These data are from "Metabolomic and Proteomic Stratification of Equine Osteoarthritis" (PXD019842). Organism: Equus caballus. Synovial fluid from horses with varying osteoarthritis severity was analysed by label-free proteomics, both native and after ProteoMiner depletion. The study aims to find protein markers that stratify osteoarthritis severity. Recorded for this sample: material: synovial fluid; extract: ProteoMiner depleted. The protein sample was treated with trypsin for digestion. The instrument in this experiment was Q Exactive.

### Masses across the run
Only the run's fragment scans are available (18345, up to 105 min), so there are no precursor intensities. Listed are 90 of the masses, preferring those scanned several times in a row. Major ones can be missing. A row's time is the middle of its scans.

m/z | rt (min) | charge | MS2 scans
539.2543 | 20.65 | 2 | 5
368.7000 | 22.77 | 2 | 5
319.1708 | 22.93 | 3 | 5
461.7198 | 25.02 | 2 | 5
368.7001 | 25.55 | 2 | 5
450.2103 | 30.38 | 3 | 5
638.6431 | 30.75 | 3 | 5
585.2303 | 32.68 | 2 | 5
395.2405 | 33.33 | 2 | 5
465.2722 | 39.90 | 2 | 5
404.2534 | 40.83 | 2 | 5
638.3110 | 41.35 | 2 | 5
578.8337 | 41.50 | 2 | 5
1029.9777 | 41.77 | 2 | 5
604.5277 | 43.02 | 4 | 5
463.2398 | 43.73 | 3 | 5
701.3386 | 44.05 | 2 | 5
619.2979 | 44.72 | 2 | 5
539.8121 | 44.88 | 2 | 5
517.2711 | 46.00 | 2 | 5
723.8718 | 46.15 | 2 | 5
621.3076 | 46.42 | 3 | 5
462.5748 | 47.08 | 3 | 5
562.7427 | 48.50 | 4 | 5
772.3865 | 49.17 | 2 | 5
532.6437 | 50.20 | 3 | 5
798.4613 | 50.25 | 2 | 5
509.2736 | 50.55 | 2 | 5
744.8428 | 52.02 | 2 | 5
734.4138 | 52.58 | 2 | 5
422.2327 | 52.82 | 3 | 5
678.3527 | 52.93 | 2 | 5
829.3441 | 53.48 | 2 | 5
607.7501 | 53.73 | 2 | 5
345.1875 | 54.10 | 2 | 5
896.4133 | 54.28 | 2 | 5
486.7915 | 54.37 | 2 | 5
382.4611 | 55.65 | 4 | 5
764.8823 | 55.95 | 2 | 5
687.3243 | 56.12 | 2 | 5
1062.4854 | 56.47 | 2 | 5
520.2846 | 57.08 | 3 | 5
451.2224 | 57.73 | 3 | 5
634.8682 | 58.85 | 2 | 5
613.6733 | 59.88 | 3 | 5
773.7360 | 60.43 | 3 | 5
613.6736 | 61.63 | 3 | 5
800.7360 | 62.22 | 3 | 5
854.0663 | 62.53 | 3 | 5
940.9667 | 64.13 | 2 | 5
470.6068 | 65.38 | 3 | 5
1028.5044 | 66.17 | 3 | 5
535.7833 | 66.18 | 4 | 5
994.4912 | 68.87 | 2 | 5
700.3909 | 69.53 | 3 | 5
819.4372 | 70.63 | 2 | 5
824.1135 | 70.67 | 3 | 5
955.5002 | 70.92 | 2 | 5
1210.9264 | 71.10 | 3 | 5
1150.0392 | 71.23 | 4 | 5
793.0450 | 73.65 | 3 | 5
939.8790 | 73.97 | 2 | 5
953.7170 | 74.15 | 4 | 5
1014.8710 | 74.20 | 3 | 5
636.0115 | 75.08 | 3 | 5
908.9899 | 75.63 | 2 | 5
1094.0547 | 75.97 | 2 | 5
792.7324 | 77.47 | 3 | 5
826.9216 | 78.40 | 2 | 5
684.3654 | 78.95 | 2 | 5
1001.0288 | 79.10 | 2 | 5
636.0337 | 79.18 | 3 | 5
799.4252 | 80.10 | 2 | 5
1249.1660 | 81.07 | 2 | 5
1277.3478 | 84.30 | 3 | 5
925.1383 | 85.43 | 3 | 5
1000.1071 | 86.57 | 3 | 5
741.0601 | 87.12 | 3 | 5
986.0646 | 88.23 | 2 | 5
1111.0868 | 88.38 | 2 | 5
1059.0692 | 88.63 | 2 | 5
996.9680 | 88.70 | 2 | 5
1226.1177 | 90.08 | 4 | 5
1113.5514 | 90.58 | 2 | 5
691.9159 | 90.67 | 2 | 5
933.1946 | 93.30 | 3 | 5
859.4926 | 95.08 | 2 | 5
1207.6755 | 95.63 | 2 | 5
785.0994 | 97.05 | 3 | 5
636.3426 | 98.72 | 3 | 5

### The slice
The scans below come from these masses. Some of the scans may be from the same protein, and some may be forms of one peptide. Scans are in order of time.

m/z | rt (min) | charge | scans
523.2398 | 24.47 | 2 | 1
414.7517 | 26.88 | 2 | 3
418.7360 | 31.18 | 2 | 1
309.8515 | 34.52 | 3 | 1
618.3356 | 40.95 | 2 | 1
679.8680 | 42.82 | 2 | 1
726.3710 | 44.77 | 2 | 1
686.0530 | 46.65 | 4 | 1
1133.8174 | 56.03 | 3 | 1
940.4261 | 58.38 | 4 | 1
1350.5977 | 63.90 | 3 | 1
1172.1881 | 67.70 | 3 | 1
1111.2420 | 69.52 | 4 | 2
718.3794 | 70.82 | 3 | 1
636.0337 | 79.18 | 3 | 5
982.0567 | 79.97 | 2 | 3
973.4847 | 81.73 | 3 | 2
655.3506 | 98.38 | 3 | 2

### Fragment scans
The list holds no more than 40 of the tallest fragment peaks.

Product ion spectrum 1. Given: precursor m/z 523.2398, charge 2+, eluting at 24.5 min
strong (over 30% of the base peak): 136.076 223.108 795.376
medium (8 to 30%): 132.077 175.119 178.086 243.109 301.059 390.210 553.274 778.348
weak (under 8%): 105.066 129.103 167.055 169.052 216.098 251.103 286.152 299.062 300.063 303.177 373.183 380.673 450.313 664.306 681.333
Possible peptides:
  SYNQYSQR (99%)
From: Fibronectin (FN1, Q28377)
Peak assignments: 175.119 (y(1) +R), 303.177 (y(2) +Q), 390.210 (y(3) +S), 553.274 (y(4) +Y), 681.333 (y(5) +Q), 795.376 (y(6) +N), 251.103 (b(2) +SY), 286.152 (y(2)-NH3), 373.183 (y(3)-NH3), 664.306 (y(5)-NH3), 778.348 (y(6)-NH3), 223.108 (a(2)), 216.098 (int(SQ)), 243.109 (int(NQ)), 136.076 (imm. Y)

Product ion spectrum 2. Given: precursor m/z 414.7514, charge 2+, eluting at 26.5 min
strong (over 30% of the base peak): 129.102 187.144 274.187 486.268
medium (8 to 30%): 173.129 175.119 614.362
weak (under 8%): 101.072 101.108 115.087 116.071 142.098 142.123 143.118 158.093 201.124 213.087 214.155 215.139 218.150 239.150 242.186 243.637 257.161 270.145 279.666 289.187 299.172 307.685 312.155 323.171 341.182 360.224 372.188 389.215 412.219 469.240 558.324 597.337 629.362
Possible peptides:
  TIKPDVR (99%)
From: Fibronectin (FN1, Q28377)
Peak assignments: 175.119 (y(1) +R), 274.187 (y(2) +V), 389.215 (y(3) +D), 486.268 (y(4) +P), 243.637 (y(4)(2+)), 614.362 (y(5) +K), 307.685 (y(5)(2+)), 215.139 (b(2) +TI), 158.093 (y(1)-NH3), 257.161 (y(2)-NH3), 372.188 (y(3)-NH3), 469.240 (y(4)-NH3), 597.337 (y(5)-NH3), 299.172 (y(5)-NH3(2+)), 187.144 (a(2)), 213.087 (int(PD)), 242.186 (int(IK)), 312.155 (int(PDV)), 341.182 (int(KPD)), 101.108 (imm. K)
Looks chimeric with: SLAPTAAAK, charge 2, m/z 415.24; its peaks: 201.124 (b(2)), 218.150 (y(2)), 289.187 (y(3)), 360.224 (y(4)), 558.324 (y(6)), 629.362 (y(7))

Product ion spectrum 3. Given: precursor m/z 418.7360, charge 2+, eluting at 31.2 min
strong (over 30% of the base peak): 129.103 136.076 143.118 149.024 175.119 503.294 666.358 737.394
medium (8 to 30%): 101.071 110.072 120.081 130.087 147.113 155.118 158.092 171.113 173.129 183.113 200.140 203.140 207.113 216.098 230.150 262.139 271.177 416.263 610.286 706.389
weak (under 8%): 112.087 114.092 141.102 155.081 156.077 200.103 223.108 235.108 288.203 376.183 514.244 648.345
Possible peptides:
  VAYSQLR (99%)
From: Fibronectin (FN1, Q28377)
Peak assignments: 175.119 (y(1) +R), 288.203 (y(2) +L), 416.263 (y(3) +Q), 503.294 (y(4) +S), 666.358 (y(5) +Y), 737.394 (y(6) +A), 171.113 (b(2) +VA), 158.092 (y(1)-NH3), 271.177 (y(2)-NH3), 648.345 (y(5)-H2O), 143.118 (a(2)), 207.113 (int(AY-CO)), 216.098 (int(SQ)), 235.108 (int(AY)), 101.071 (imm. Q), 112.087 (imm. R-NH3), 136.076 (imm. Y)

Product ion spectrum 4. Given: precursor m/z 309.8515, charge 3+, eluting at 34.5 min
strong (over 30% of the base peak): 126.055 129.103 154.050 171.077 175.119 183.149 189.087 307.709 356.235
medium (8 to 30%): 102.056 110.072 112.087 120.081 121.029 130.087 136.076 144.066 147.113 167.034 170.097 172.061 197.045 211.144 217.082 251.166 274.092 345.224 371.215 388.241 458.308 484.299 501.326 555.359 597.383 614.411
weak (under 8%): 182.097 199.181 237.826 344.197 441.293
Possible peptides:
  SEPLIGRR (99%)
From: Fibronectin (FN1, Q28377)
Peak assignments: 175.119 (y(1) +R), 388.241 (y(3) +GR), 501.326 (y(4) +I), 251.166 (y(4)(2+)), 614.411 (y(5) +L), 307.709 (y(5)(2+)), 356.235 (y(6)(2+) +P), 237.826 (y(6)(3+)), 217.082 (b(2) +SE), 371.215 (y(3)-NH3), 484.299 (y(4)-NH3), 597.383 (y(5)-NH3), 189.087 (a(2)), 183.149 (int(PL-CO)), 211.144 (int(PL)), 102.056 (imm. E), 112.087 (imm. R-NH3)

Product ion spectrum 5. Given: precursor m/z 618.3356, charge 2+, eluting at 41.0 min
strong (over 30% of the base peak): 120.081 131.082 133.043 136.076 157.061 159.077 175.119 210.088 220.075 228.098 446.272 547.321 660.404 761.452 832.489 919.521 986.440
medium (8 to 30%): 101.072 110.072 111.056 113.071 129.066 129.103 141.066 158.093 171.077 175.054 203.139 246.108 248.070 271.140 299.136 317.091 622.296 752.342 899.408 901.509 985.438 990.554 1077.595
Possible peptides:
  GTSASATLTGLTR (99%)
From: Fibronectin (FN1, Q28377)
Peak assignments: 175.119 (y(1) +R), 446.272 (y(4) +GLT), 547.321 (y(5) +T), 660.404 (y(6) +L), 761.452 (y(7) +T), 832.489 (y(8) +A), 919.521 (y(9) +S), 990.554 (y(10) +A), 1077.595 (y(11) +S), 159.077 (b(2) +GT), 246.108 (b(3) +S), 158.093 (y(1)-NH3), 901.509 (y(9)-H2O), 141.066 (b(2)-H2O), 228.098 (b(3)-H2O), 299.136 (b(4)-H2O), 131.082 (a(2))

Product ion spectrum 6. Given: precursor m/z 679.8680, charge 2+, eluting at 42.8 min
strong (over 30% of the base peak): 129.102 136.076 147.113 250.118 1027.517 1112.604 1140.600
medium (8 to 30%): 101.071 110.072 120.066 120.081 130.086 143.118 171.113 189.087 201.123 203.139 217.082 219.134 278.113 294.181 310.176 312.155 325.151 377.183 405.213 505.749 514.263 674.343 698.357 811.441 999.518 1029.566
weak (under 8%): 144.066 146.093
Possible peptides:
  DTLTSRPAQGIVT (99%)
From: Fibronectin (FN1, Q28377)
Peak assignments: 120.066 (y(1) +T), 219.134 (y(2) +V), 1029.566 (y(10)), 217.082 (b(2) +DT), 674.343 (b(6)), 1027.517 (b(10)), 514.263 (b(10)(2+)), 1140.600 (b(11) +I), 201.123 (y(2)-H2O), 312.155 (b(3)-H2O), 505.749 (b(10)-NH3(2+)), 189.087 (a(2)), 999.518 (a(10)), 1112.604 (a(11)), 101.071 (imm. Q)

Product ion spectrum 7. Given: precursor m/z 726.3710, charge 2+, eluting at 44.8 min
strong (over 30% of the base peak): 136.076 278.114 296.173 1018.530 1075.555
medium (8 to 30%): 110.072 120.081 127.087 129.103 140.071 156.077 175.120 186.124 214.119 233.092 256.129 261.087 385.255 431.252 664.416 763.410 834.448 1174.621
Possible peptides:
  YNVGPSASQYPLR (99%)
From: Fibronectin (FN1, Q28377)
Peak assignments: 175.120 (y(1) +R), 385.255 (y(3) +PL), 763.410 (y(6) +SQY), 834.448 (y(7) +A), 1018.530 (y(9) +PS), 1075.555 (y(10) +G), 1174.621 (y(11) +V), 278.114 (b(2) +YN), 261.087 (b(2)-NH3), 186.124 (int(NV-CO)), 214.119 (int(NV)), 256.129 (int(PSA)), 136.076 (imm. Y)

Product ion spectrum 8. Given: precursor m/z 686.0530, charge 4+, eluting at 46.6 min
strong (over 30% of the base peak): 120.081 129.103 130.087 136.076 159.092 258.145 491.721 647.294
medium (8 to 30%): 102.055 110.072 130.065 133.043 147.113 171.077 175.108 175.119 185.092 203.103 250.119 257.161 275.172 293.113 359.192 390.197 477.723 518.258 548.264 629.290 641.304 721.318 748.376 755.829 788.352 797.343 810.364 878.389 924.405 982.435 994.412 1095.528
Possible peptides:
  TTEGRQDGHLWC[+57.0215]STTSNYEQDQK (99%)
From: Fibronectin (FN1, Q28377)
Peak assignments: 147.113 (y(1) +K), 275.172 (y(2) +Q), 390.197 (y(3) +D), 518.258 (y(4) +Q), 647.294 (y(5) +E), 810.364 (y(6) +Y), 924.405 (y(7) +N), 203.103 (b(2) +TT), 788.352 (b(7)), 982.435 (b(9) +GH), 491.721 (b(9)(2+)), 1095.528 (b(10) +L), 548.264 (b(10)(2+)), 641.304 (b(11)(2+) +W), 721.318 (b(12)(2+) +C[+57.0215]), 129.103 (y(1)-H2O), 130.087 (y(1)-NH3), 257.161 (y(2)-H2O), 258.145 (y(2)-NH3), 629.290 (y(5)-H2O), 994.412 (y(8)-NH3), 185.092 (b(2)-H2O), 755.829 (b(13)-H2O(2+)), 175.108 (a(2)), 293.113 (int(YE)), 102.055 (imm. E), 110.072 (imm. H), 133.043 (imm. C(cam)), 136.076 (imm. Y), 159.092 (imm. W)

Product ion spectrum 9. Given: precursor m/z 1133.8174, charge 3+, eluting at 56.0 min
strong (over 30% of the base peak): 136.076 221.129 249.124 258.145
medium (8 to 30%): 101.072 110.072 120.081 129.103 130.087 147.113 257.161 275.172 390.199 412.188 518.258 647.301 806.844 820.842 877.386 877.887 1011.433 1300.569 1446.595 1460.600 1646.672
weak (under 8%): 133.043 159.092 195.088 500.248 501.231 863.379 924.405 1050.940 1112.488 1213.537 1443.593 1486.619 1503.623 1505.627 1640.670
Compared with scan 8, the neutral mass is about 658.25 Da heavier. Recurring here: scan 8's y(1), y(2), y(3), y(4), y(5) and y(7). Shifted by that mass, divided by the ion's charge: that scan's b(7) to 1446.595 (b(12) here), b(9) to 1640.670 (b(14) here), b(9)(2+) to 820.842 (b(14)(2+) here), b(10)(2+) to 877.386 (b(15)(2+) here).
Possible peptides:
  TFYSC[+57.0215]TTEGRQDGHLWC[+57.0215]STTSNYEQDQK (99%)
From: Fibronectin (FN1, Q28377)
Peak assignments: 147.113 (y(1) +K), 275.172 (y(2) +Q), 390.199 (y(3) +D), 518.258 (y(4) +Q), 647.301 (y(5) +E), 924.405 (y(7) +NY), 1011.433 (y(8) +S), 1112.488 (y(9) +T), 1213.537 (y(10) +T), 1300.569 (y(11) +S), 1460.600 (y(12) +C[+57.0215]), 1646.672 (y(13) +W), 249.124 (b(2) +TF), 412.188 (b(3) +Y), 1446.595 (b(12)), 1503.623 (b(13) +G), 1640.670 (b(14) +H), 820.842 (b(14)(2+)), 877.386 (b(15)(2+) +L), 1505.627 (b(25)(2+)), 129.103 (y(1)-H2O), 130.087 (y(1)-NH3), 257.161 (y(2)-H2O), 258.145 (y(2)-NH3), 500.248 (y(4)-H2O), 501.231 (y(4)-NH3), 221.129 (a(2)), 195.088 (int(GH)), 101.072 (imm. Q), 110.072 (imm. H), 120.081 (imm. F), 133.043 (imm. C(cam)), 136.076 (imm. Y), 159.092 (imm. W), 877.887 (b(15)(2+) isotope)

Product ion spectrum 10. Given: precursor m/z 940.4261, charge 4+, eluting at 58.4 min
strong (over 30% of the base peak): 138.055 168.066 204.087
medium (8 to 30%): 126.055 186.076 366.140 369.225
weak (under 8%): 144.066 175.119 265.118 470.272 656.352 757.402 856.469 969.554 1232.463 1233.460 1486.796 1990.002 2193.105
Possible peptides: no reliable match

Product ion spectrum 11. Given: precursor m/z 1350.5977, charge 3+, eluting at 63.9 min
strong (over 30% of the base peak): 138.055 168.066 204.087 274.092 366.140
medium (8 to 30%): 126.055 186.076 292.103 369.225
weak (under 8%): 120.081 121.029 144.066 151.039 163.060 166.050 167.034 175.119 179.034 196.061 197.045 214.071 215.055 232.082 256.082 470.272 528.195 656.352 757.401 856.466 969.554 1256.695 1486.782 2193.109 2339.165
Possible peptides:
  FIN[+2059.7349]ETESTVIVTWTPPR (90%)
From: Fibronectin (FN1, Q28377)
Peak assignments: 175.119 (y(1) +R), 369.225 (y(3) +PP), 470.272 (y(4) +T), 656.352 (y(5) +W), 757.401 (y(6) +T), 856.466 (y(7) +V), 969.554 (y(8) +I), 1256.695 (y(11) +STV), 1486.782 (y(13) +TE), 138.055 (HexNAc fragment oxonium), 144.066 (HexNAc fragment oxonium), 168.066 (HexNAc-2H2O oxonium), 186.076 (HexNAc-H2O oxonium), 204.087 (HexNAc oxonium), 274.092 (NeuAc-H2O oxonium), 292.103 (NeuAc oxonium), 366.140 (HexHexNAc oxonium), 528.195 (Hex2HexNAc oxonium), 2193.109 (Y1), 2339.165 (Y1+Fuc), 120.081 (imm. F)

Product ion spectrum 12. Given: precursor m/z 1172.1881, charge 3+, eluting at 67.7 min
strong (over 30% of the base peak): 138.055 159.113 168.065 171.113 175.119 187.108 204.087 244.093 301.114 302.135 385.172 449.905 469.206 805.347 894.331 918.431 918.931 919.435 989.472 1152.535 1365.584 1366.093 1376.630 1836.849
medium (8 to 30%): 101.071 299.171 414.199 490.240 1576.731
Possible peptides:
  SVDQGLGQPTADSC[+57.0215]FDPYTVSHYAIGEEWER (90%)
From: Fibronectin (FN1, Q28377)
Peak assignments: 175.119 (y(1) +R), 490.240 (y(3) +WE), 805.347 (y(6) +GEE), 918.431 (y(7) +I), 989.472 (y(8) +A), 1152.535 (y(9) +Y), 1376.630 (y(11) +SH), 1576.731 (y(13) +TV), 1836.849 (y(15) +PY), 918.931 (y(15)(2+)), 1365.584 (y(23)(2+)), 187.108 (b(2) +SV), 302.135 (b(3) +D), 469.206 (b(5)-H2O), 159.113 (a(2)), 171.113 (int(GL)), 244.093 (int(DQ)), 299.171 (int(QGL)), 301.114 (int(DQG)), 385.172 (int(PTAD)), 414.199 (int(DQGL)), 101.071 (imm. Q), 919.435 (y(15)(2+) isotope), 1366.093 (y(23)(2+) isotope)

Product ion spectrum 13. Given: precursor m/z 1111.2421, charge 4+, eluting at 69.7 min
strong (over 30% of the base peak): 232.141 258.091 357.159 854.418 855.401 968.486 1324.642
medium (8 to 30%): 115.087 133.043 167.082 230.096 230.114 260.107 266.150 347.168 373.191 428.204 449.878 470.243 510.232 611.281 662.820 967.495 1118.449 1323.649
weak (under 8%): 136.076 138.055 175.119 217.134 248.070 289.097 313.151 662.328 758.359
Possible peptides:
  QMLC[+57.0215]TC[+57.0215]LGNGVSC[+57.0215]QETAVTQTYGGNSNGEPC[+57.0215]VLPFTYN[+0.9840]GR (90%)
From: Fibronectin (FN1, Q28377)
Peak assignments: 175.119 (y(1) +R), 232.141 (y(2) +G), 347.168 (y(3) +N[+0.9840]), 510.232 (y(4) +Y), 611.281 (y(5) +T), 855.401 (y(7) +PF), 428.204 (y(7)(2+)), 968.486 (y(8) +L), 1324.642 (y(11) +PC[+57.0215]V), 662.820 (y(11)(2+)), 260.107 (b(2) +QM), 373.191 (b(3) +L), 1118.449 (b(10)-NH3), 230.096 (int(PC[+57.0215]-CO)), 230.114 (int(TQ)), 248.070 (int(SC[+57.0215])), 258.091 (int(PC[+57.0215])), 289.097 (int(C[+57.0215]Q)), 357.159 (int(PC[+57.0215]V)), 470.243 (int(PC[+57.0215]VL)), 133.043 (imm. C(cam)), 136.076 (imm. Y)

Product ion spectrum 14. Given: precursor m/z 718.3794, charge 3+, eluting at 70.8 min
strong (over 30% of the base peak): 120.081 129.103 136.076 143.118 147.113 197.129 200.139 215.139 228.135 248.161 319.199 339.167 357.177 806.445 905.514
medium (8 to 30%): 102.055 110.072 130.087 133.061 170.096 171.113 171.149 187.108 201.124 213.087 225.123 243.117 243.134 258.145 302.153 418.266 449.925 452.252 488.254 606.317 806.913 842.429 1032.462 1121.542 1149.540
Possible peptides:
  EINLAPDSTSVVVSGLMVATK plus a sodium ion in place of a proton (+21.982 Da), site not determined (90%)
From: Fibronectin (FN1, Q28377)
Peak assignments: 147.113 (y(1) +K), 248.161 (y(2) +T), 319.199 (y(3) +A), 418.266 (y(4) +V), 806.445 (y(8)), 905.514 (y(9) +V), 806.913 (y(16)(2+)), 842.429 (y(17)(2+) +A), 243.134 (b(2) +EI), 357.177 (b(3) +N), 1149.540 (b(11)), 129.103 (y(1)-H2O), 130.087 (y(1)-NH3), 201.124 (y(4)-NH3(2+)), 225.123 (b(2)-H2O), 339.167 (b(3)-H2O), 452.252 (b(4)-H2O), 1032.462 (b(10)-H2O), 102.055 (a(1)), 215.139 (a(2)), 1121.542 (a(11)), 143.118 (int(GL-CO)), 171.113 (int(GL)), 187.108 (int(SV)), 200.139 (int(IN-CO)), 228.135 (int(IN)), 258.145 (int(SGL)), 302.153 (int(GLM))

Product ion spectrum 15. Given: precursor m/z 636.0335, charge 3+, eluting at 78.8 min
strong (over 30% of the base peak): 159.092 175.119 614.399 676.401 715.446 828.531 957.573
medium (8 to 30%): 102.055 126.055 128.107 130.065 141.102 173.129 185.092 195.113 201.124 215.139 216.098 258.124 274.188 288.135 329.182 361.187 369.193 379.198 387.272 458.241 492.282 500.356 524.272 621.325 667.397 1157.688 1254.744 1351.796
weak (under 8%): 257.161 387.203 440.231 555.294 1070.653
Possible peptides:
  VTWAPPPSIELTNLLVR (99%)
From: Fibronectin (FN1, Q28377)
Peak assignments: 175.119 (y(1) +R), 274.188 (y(2) +V), 387.272 (y(3) +L), 500.356 (y(4) +L), 614.399 (y(5) +N), 715.446 (y(6) +T), 828.531 (y(7) +L), 957.573 (y(8) +E), 1070.653 (y(9) +I), 1157.688 (y(10) +S), 1254.744 (y(11) +P), 1351.796 (y(12) +P), 676.401 (y(12)(2+)), 201.124 (b(2) +VT), 387.203 (b(3) +W), 458.241 (b(4) +A), 555.294 (b(5) +P), 257.161 (y(2)-NH3), 667.397 (y(12)-H2O(2+)), 369.193 (b(3)-H2O), 440.231 (b(4)-H2O), 173.129 (a(2)), 185.092 (int(PS)), 195.113 (int(PP)), 215.139 (int(LT)), 216.098 (int(TN)), 258.124 (int(WA)), 288.135 (int(TW)), 329.182 (int(LTN)), 379.198 (int(PPPS)), 492.282 (int(PPPSI)), 524.272 (int(PPSIE)), 621.325 (int(PPPSIE)), 102.055 (imm. E), 159.092 (imm. W)

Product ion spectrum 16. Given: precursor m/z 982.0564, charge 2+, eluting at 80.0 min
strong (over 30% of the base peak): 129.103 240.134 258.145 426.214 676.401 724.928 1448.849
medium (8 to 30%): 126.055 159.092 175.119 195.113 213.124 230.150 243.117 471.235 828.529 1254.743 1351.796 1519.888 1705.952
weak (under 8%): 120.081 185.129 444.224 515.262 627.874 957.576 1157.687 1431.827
Relative to scan 15, the neutral mass is about 57.02 Da heavier. Shared peaks include scan 15's y(1), y(7), y(8), y(10), y(11), y(12) and y(12)(2+). Moved by the same mass: that scan's b(2) to 258.145, b(3) to 444.224, b(4) to 515.262.
Possible peptides:
  [+57.0215]-VTWAPPPSIELTNLLVR (70%)
From: Fibronectin (FN1, Q28377), if the peptide is right
Peak assignments: 175.119 (y(1) +R), 828.529 (y(7)), 957.576 (y(8) +E), 1157.687 (y(10) +SI), 1254.743 (y(11) +P), 627.874 (y(11)(2+)), 1351.796 (y(12) +P), 676.401 (y(12)(2+)), 1448.849 (y(13) +P), 724.928 (y(13)(2+)), 1519.888 (y(14) +A), 1705.952 (y(15) +W), 258.145 (b(2) +[+57.0215]-VT), 444.224 (b(3) +W), 515.262 (b(4) +A), 1431.827 (y(13)-NH3), 240.134 (b(2)-H2O), 426.214 (b(3)-H2O), 129.103 (a(1)), 230.150 (a(2)), 195.113 (int(PP)), 159.092 (imm. W)

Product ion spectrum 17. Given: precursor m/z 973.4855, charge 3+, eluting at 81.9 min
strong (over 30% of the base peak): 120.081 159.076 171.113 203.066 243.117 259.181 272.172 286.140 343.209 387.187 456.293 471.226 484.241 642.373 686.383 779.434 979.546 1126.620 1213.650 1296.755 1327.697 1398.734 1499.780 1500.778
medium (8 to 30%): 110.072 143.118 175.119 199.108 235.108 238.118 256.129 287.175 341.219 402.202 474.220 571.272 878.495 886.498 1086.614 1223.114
Possible peptides:
  TGLDSPTGIDFSDITANSFTVHWIAPR (99%)
From: Fibronectin (FN1, Q28377)
Peak assignments: 175.119 (y(1) +R), 272.172 (y(2) +P), 343.209 (y(3) +A), 456.293 (y(4) +I), 642.373 (y(5) +W), 779.434 (y(6) +H), 878.495 (y(7) +V), 979.546 (y(8) +T), 1126.620 (y(9) +F), 1213.650 (y(10) +S), 1327.697 (y(11) +N), 1398.734 (y(12) +A), 1499.780 (y(13) +T), 1223.114 (y(22)(2+)), 159.076 (b(2) +TG), 387.187 (b(4) +LD), 474.220 (b(5) +S), 571.272 (b(6) +P), 143.118 (int(GL-CO)), 171.113 (int(GL)), 199.108 (int(PT)), 203.066 (int(DS)), 235.108 (int(FS)), 238.118 (int(PTG-H2O)), 256.129 (int(PTG)), 286.140 (int(GLD)), 484.241 (int(PTGID)), 110.072 (imm. H), 120.081 (imm. F), 1500.778 (y(13) isotope)

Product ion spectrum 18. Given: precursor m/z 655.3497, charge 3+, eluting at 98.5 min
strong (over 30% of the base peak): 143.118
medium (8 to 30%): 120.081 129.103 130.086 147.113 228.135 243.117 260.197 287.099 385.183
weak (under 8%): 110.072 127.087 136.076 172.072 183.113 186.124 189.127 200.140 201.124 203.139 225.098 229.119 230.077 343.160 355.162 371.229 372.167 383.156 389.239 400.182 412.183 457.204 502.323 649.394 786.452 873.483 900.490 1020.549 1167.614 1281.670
Possible peptides:
  [+57.0215]-IGNDLLNFFSHFIELK (70%)
From: Apolipoprotein A-II (APOA2, P83704), if the peptide is right
Peak assignments: 147.113 (y(1) +K), 260.197 (y(2) +L), 389.239 (y(3) +E), 502.323 (y(4) +I), 649.394 (y(5) +F), 786.452 (y(6) +H), 873.483 (y(7) +S), 1020.549 (y(8) +F), 1167.614 (y(9) +F), 1281.670 (y(10) +N), 228.135 (b(2) +[+57.0215]-IG), 457.204 (b(4) +ND), 129.103 (y(1)-H2O), 130.086 (y(1)-NH3), 371.229 (y(3)-H2O), 143.118 (a(1)), 200.140 (a(2)), 172.072 (int(GN)), 201.124 (int(DL-CO)), 225.098 (int(SH)), 229.119 (int(DL)), 230.077 (int(ND)), 287.099 (int(GND)), 343.160 (int(NDL)), 372.167 (int(FSH)), 400.182 (int(GNDL)), 110.072 (imm. H), 120.081 (imm. F)

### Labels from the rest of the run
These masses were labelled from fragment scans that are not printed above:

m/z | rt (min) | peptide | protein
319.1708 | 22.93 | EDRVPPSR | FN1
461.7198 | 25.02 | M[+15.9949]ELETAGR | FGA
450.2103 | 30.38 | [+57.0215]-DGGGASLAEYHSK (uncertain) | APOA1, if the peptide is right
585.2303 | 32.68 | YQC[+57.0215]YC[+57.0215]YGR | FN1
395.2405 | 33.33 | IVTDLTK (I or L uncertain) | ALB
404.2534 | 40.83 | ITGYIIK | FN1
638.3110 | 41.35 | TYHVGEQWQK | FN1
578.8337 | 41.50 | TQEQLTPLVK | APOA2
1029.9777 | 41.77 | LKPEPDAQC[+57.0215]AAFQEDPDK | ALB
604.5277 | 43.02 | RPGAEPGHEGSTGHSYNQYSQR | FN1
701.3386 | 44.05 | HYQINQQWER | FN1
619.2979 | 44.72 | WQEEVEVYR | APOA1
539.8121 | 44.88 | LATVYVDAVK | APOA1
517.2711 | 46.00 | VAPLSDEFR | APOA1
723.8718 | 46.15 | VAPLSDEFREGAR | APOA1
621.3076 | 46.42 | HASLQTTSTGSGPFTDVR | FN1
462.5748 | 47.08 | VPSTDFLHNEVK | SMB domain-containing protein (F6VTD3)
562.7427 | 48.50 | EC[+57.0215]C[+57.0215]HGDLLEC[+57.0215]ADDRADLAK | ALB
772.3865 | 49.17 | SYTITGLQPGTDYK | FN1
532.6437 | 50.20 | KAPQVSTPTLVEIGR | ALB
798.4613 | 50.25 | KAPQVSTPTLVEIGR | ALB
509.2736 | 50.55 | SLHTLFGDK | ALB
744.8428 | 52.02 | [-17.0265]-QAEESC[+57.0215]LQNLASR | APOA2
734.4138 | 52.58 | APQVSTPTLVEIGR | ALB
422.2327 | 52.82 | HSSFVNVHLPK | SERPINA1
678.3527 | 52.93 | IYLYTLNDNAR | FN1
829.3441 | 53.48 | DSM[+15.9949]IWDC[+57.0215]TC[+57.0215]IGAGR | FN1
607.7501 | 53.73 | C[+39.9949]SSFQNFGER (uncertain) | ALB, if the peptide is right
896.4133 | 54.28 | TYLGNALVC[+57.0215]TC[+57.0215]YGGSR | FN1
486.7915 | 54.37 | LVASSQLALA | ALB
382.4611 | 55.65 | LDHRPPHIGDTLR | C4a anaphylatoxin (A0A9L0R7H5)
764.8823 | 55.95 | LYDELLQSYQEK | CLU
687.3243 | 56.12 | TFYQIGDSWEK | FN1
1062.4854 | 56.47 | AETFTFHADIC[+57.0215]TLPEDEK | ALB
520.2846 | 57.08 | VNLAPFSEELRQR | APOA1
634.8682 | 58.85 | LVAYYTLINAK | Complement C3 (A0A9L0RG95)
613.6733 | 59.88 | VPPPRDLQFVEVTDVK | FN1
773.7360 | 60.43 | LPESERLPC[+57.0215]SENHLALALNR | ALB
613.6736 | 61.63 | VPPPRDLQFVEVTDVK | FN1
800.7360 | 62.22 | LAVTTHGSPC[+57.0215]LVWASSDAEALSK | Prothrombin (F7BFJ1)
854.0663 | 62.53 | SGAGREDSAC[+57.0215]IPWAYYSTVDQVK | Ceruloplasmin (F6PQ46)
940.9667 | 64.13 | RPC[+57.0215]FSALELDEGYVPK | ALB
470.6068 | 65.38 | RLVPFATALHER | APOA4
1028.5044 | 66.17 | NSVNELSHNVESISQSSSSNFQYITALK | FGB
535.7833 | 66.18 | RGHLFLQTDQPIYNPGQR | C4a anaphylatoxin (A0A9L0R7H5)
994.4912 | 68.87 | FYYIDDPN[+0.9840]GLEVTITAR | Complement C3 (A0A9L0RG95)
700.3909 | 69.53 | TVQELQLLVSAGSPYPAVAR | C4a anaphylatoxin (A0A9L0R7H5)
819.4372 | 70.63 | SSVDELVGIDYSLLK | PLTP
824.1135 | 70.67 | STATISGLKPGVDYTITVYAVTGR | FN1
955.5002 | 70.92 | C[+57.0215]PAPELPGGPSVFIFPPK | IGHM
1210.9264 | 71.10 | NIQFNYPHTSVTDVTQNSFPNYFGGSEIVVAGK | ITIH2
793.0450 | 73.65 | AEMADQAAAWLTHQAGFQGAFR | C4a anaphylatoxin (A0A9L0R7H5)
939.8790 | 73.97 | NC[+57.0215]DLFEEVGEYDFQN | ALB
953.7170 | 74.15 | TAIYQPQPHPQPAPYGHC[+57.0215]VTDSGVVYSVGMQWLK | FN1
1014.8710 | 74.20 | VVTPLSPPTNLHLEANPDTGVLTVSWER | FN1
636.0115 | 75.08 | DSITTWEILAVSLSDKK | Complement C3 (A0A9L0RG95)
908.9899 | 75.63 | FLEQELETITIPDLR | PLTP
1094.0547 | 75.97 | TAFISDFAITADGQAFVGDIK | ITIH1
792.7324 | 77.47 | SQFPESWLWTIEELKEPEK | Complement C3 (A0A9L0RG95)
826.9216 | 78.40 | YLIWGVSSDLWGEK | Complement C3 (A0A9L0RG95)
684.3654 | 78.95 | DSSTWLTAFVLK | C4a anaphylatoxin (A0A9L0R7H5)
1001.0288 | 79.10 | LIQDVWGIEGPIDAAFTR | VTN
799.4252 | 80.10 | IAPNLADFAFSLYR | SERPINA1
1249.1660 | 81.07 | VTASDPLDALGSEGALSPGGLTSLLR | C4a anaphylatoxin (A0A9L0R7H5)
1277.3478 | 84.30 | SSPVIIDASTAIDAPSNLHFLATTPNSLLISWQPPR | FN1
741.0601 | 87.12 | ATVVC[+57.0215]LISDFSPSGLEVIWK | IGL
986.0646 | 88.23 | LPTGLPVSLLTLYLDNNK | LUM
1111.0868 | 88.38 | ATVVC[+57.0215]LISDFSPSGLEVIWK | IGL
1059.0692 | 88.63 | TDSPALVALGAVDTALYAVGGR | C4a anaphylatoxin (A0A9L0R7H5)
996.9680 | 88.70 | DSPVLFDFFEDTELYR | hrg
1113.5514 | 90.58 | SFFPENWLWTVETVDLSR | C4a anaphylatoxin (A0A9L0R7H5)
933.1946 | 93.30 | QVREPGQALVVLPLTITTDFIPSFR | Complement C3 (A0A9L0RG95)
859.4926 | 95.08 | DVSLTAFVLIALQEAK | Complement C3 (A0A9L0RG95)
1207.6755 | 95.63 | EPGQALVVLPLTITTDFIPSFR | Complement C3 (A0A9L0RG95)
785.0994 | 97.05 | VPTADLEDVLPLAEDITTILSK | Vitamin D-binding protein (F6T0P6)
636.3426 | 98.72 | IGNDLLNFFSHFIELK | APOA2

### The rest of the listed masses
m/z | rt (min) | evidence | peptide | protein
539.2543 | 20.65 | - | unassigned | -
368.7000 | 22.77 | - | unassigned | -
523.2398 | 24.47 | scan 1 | SYNQYSQR | FN1
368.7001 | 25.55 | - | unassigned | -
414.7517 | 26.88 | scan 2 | TIKPDVR | FN1
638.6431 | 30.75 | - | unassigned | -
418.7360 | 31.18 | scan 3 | VAYSQLR | FN1
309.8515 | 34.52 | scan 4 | SEPLIGRR | FN1
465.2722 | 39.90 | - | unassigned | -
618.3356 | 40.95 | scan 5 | GTSASATLTGLTR | FN1
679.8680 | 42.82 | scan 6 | DTLTSRPAQGIVT | FN1
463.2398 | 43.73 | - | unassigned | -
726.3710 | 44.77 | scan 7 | YNVGPSASQYPLR | FN1
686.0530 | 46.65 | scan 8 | TTEGRQDGHLWC[+57.0215]STTSNYEQDQK | FN1
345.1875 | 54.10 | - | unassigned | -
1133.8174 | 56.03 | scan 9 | TFYSC[+57.0215]TTEGRQDGHLWC[+57.0215]STTSNYEQDQK | FN1
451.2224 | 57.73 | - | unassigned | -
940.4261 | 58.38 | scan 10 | unassigned | -
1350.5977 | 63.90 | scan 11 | FIN[+2059.7349]ETESTVIVTWTPPR | FN1
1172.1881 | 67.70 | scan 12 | SVDQGLGQPTADSC[+57.0215]FDPYTVSHYAIGEEWER | FN1
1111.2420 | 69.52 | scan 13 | QMLC[+57.0215]TC[+57.0215]LGNGVSC[+57.0215]QETAVTQTYGGNSNGEPC[+57.0215]VLPFTYN[+0.9840]GR | FN1
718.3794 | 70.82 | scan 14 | EINLAPDSTSVVVSGLMVATK plus a sodium ion in place of a proton (+21.982 Da), site not determined | FN1
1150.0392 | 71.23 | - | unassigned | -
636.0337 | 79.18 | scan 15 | VTWAPPPSIELTNLLVR | FN1
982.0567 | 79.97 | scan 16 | [+57.0215]-VTWAPPPSIELTNLLVR (uncertain) | FN1, if the peptide is right
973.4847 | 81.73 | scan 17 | TGLDSPTGIDFSDITANSFTVHWIAPR | FN1
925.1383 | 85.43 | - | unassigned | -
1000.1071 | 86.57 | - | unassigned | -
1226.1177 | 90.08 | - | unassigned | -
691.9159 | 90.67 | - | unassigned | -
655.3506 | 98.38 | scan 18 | [+57.0215]-IGNDLLNFFSHFIELK (uncertain) | APOA2, if the peptide is right

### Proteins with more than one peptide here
- Scans 1, 2, 3, 4, 5, 6, 7, 8, 9, 11, 12, 13, 14, 15 and 17: 15 peptides of Fibronectin (FN1, Q28377). These scans cover residues 330-397, 509-515, 1005-1021, 1042-1054, 1376-1392, 1447-1473, 1858-1878, 1888-1900, 1951-1957, 2073-2080, 2243-2255, 2284-2314 and 2440-2447 of its 2477 residues. Scan 16 may belong here too.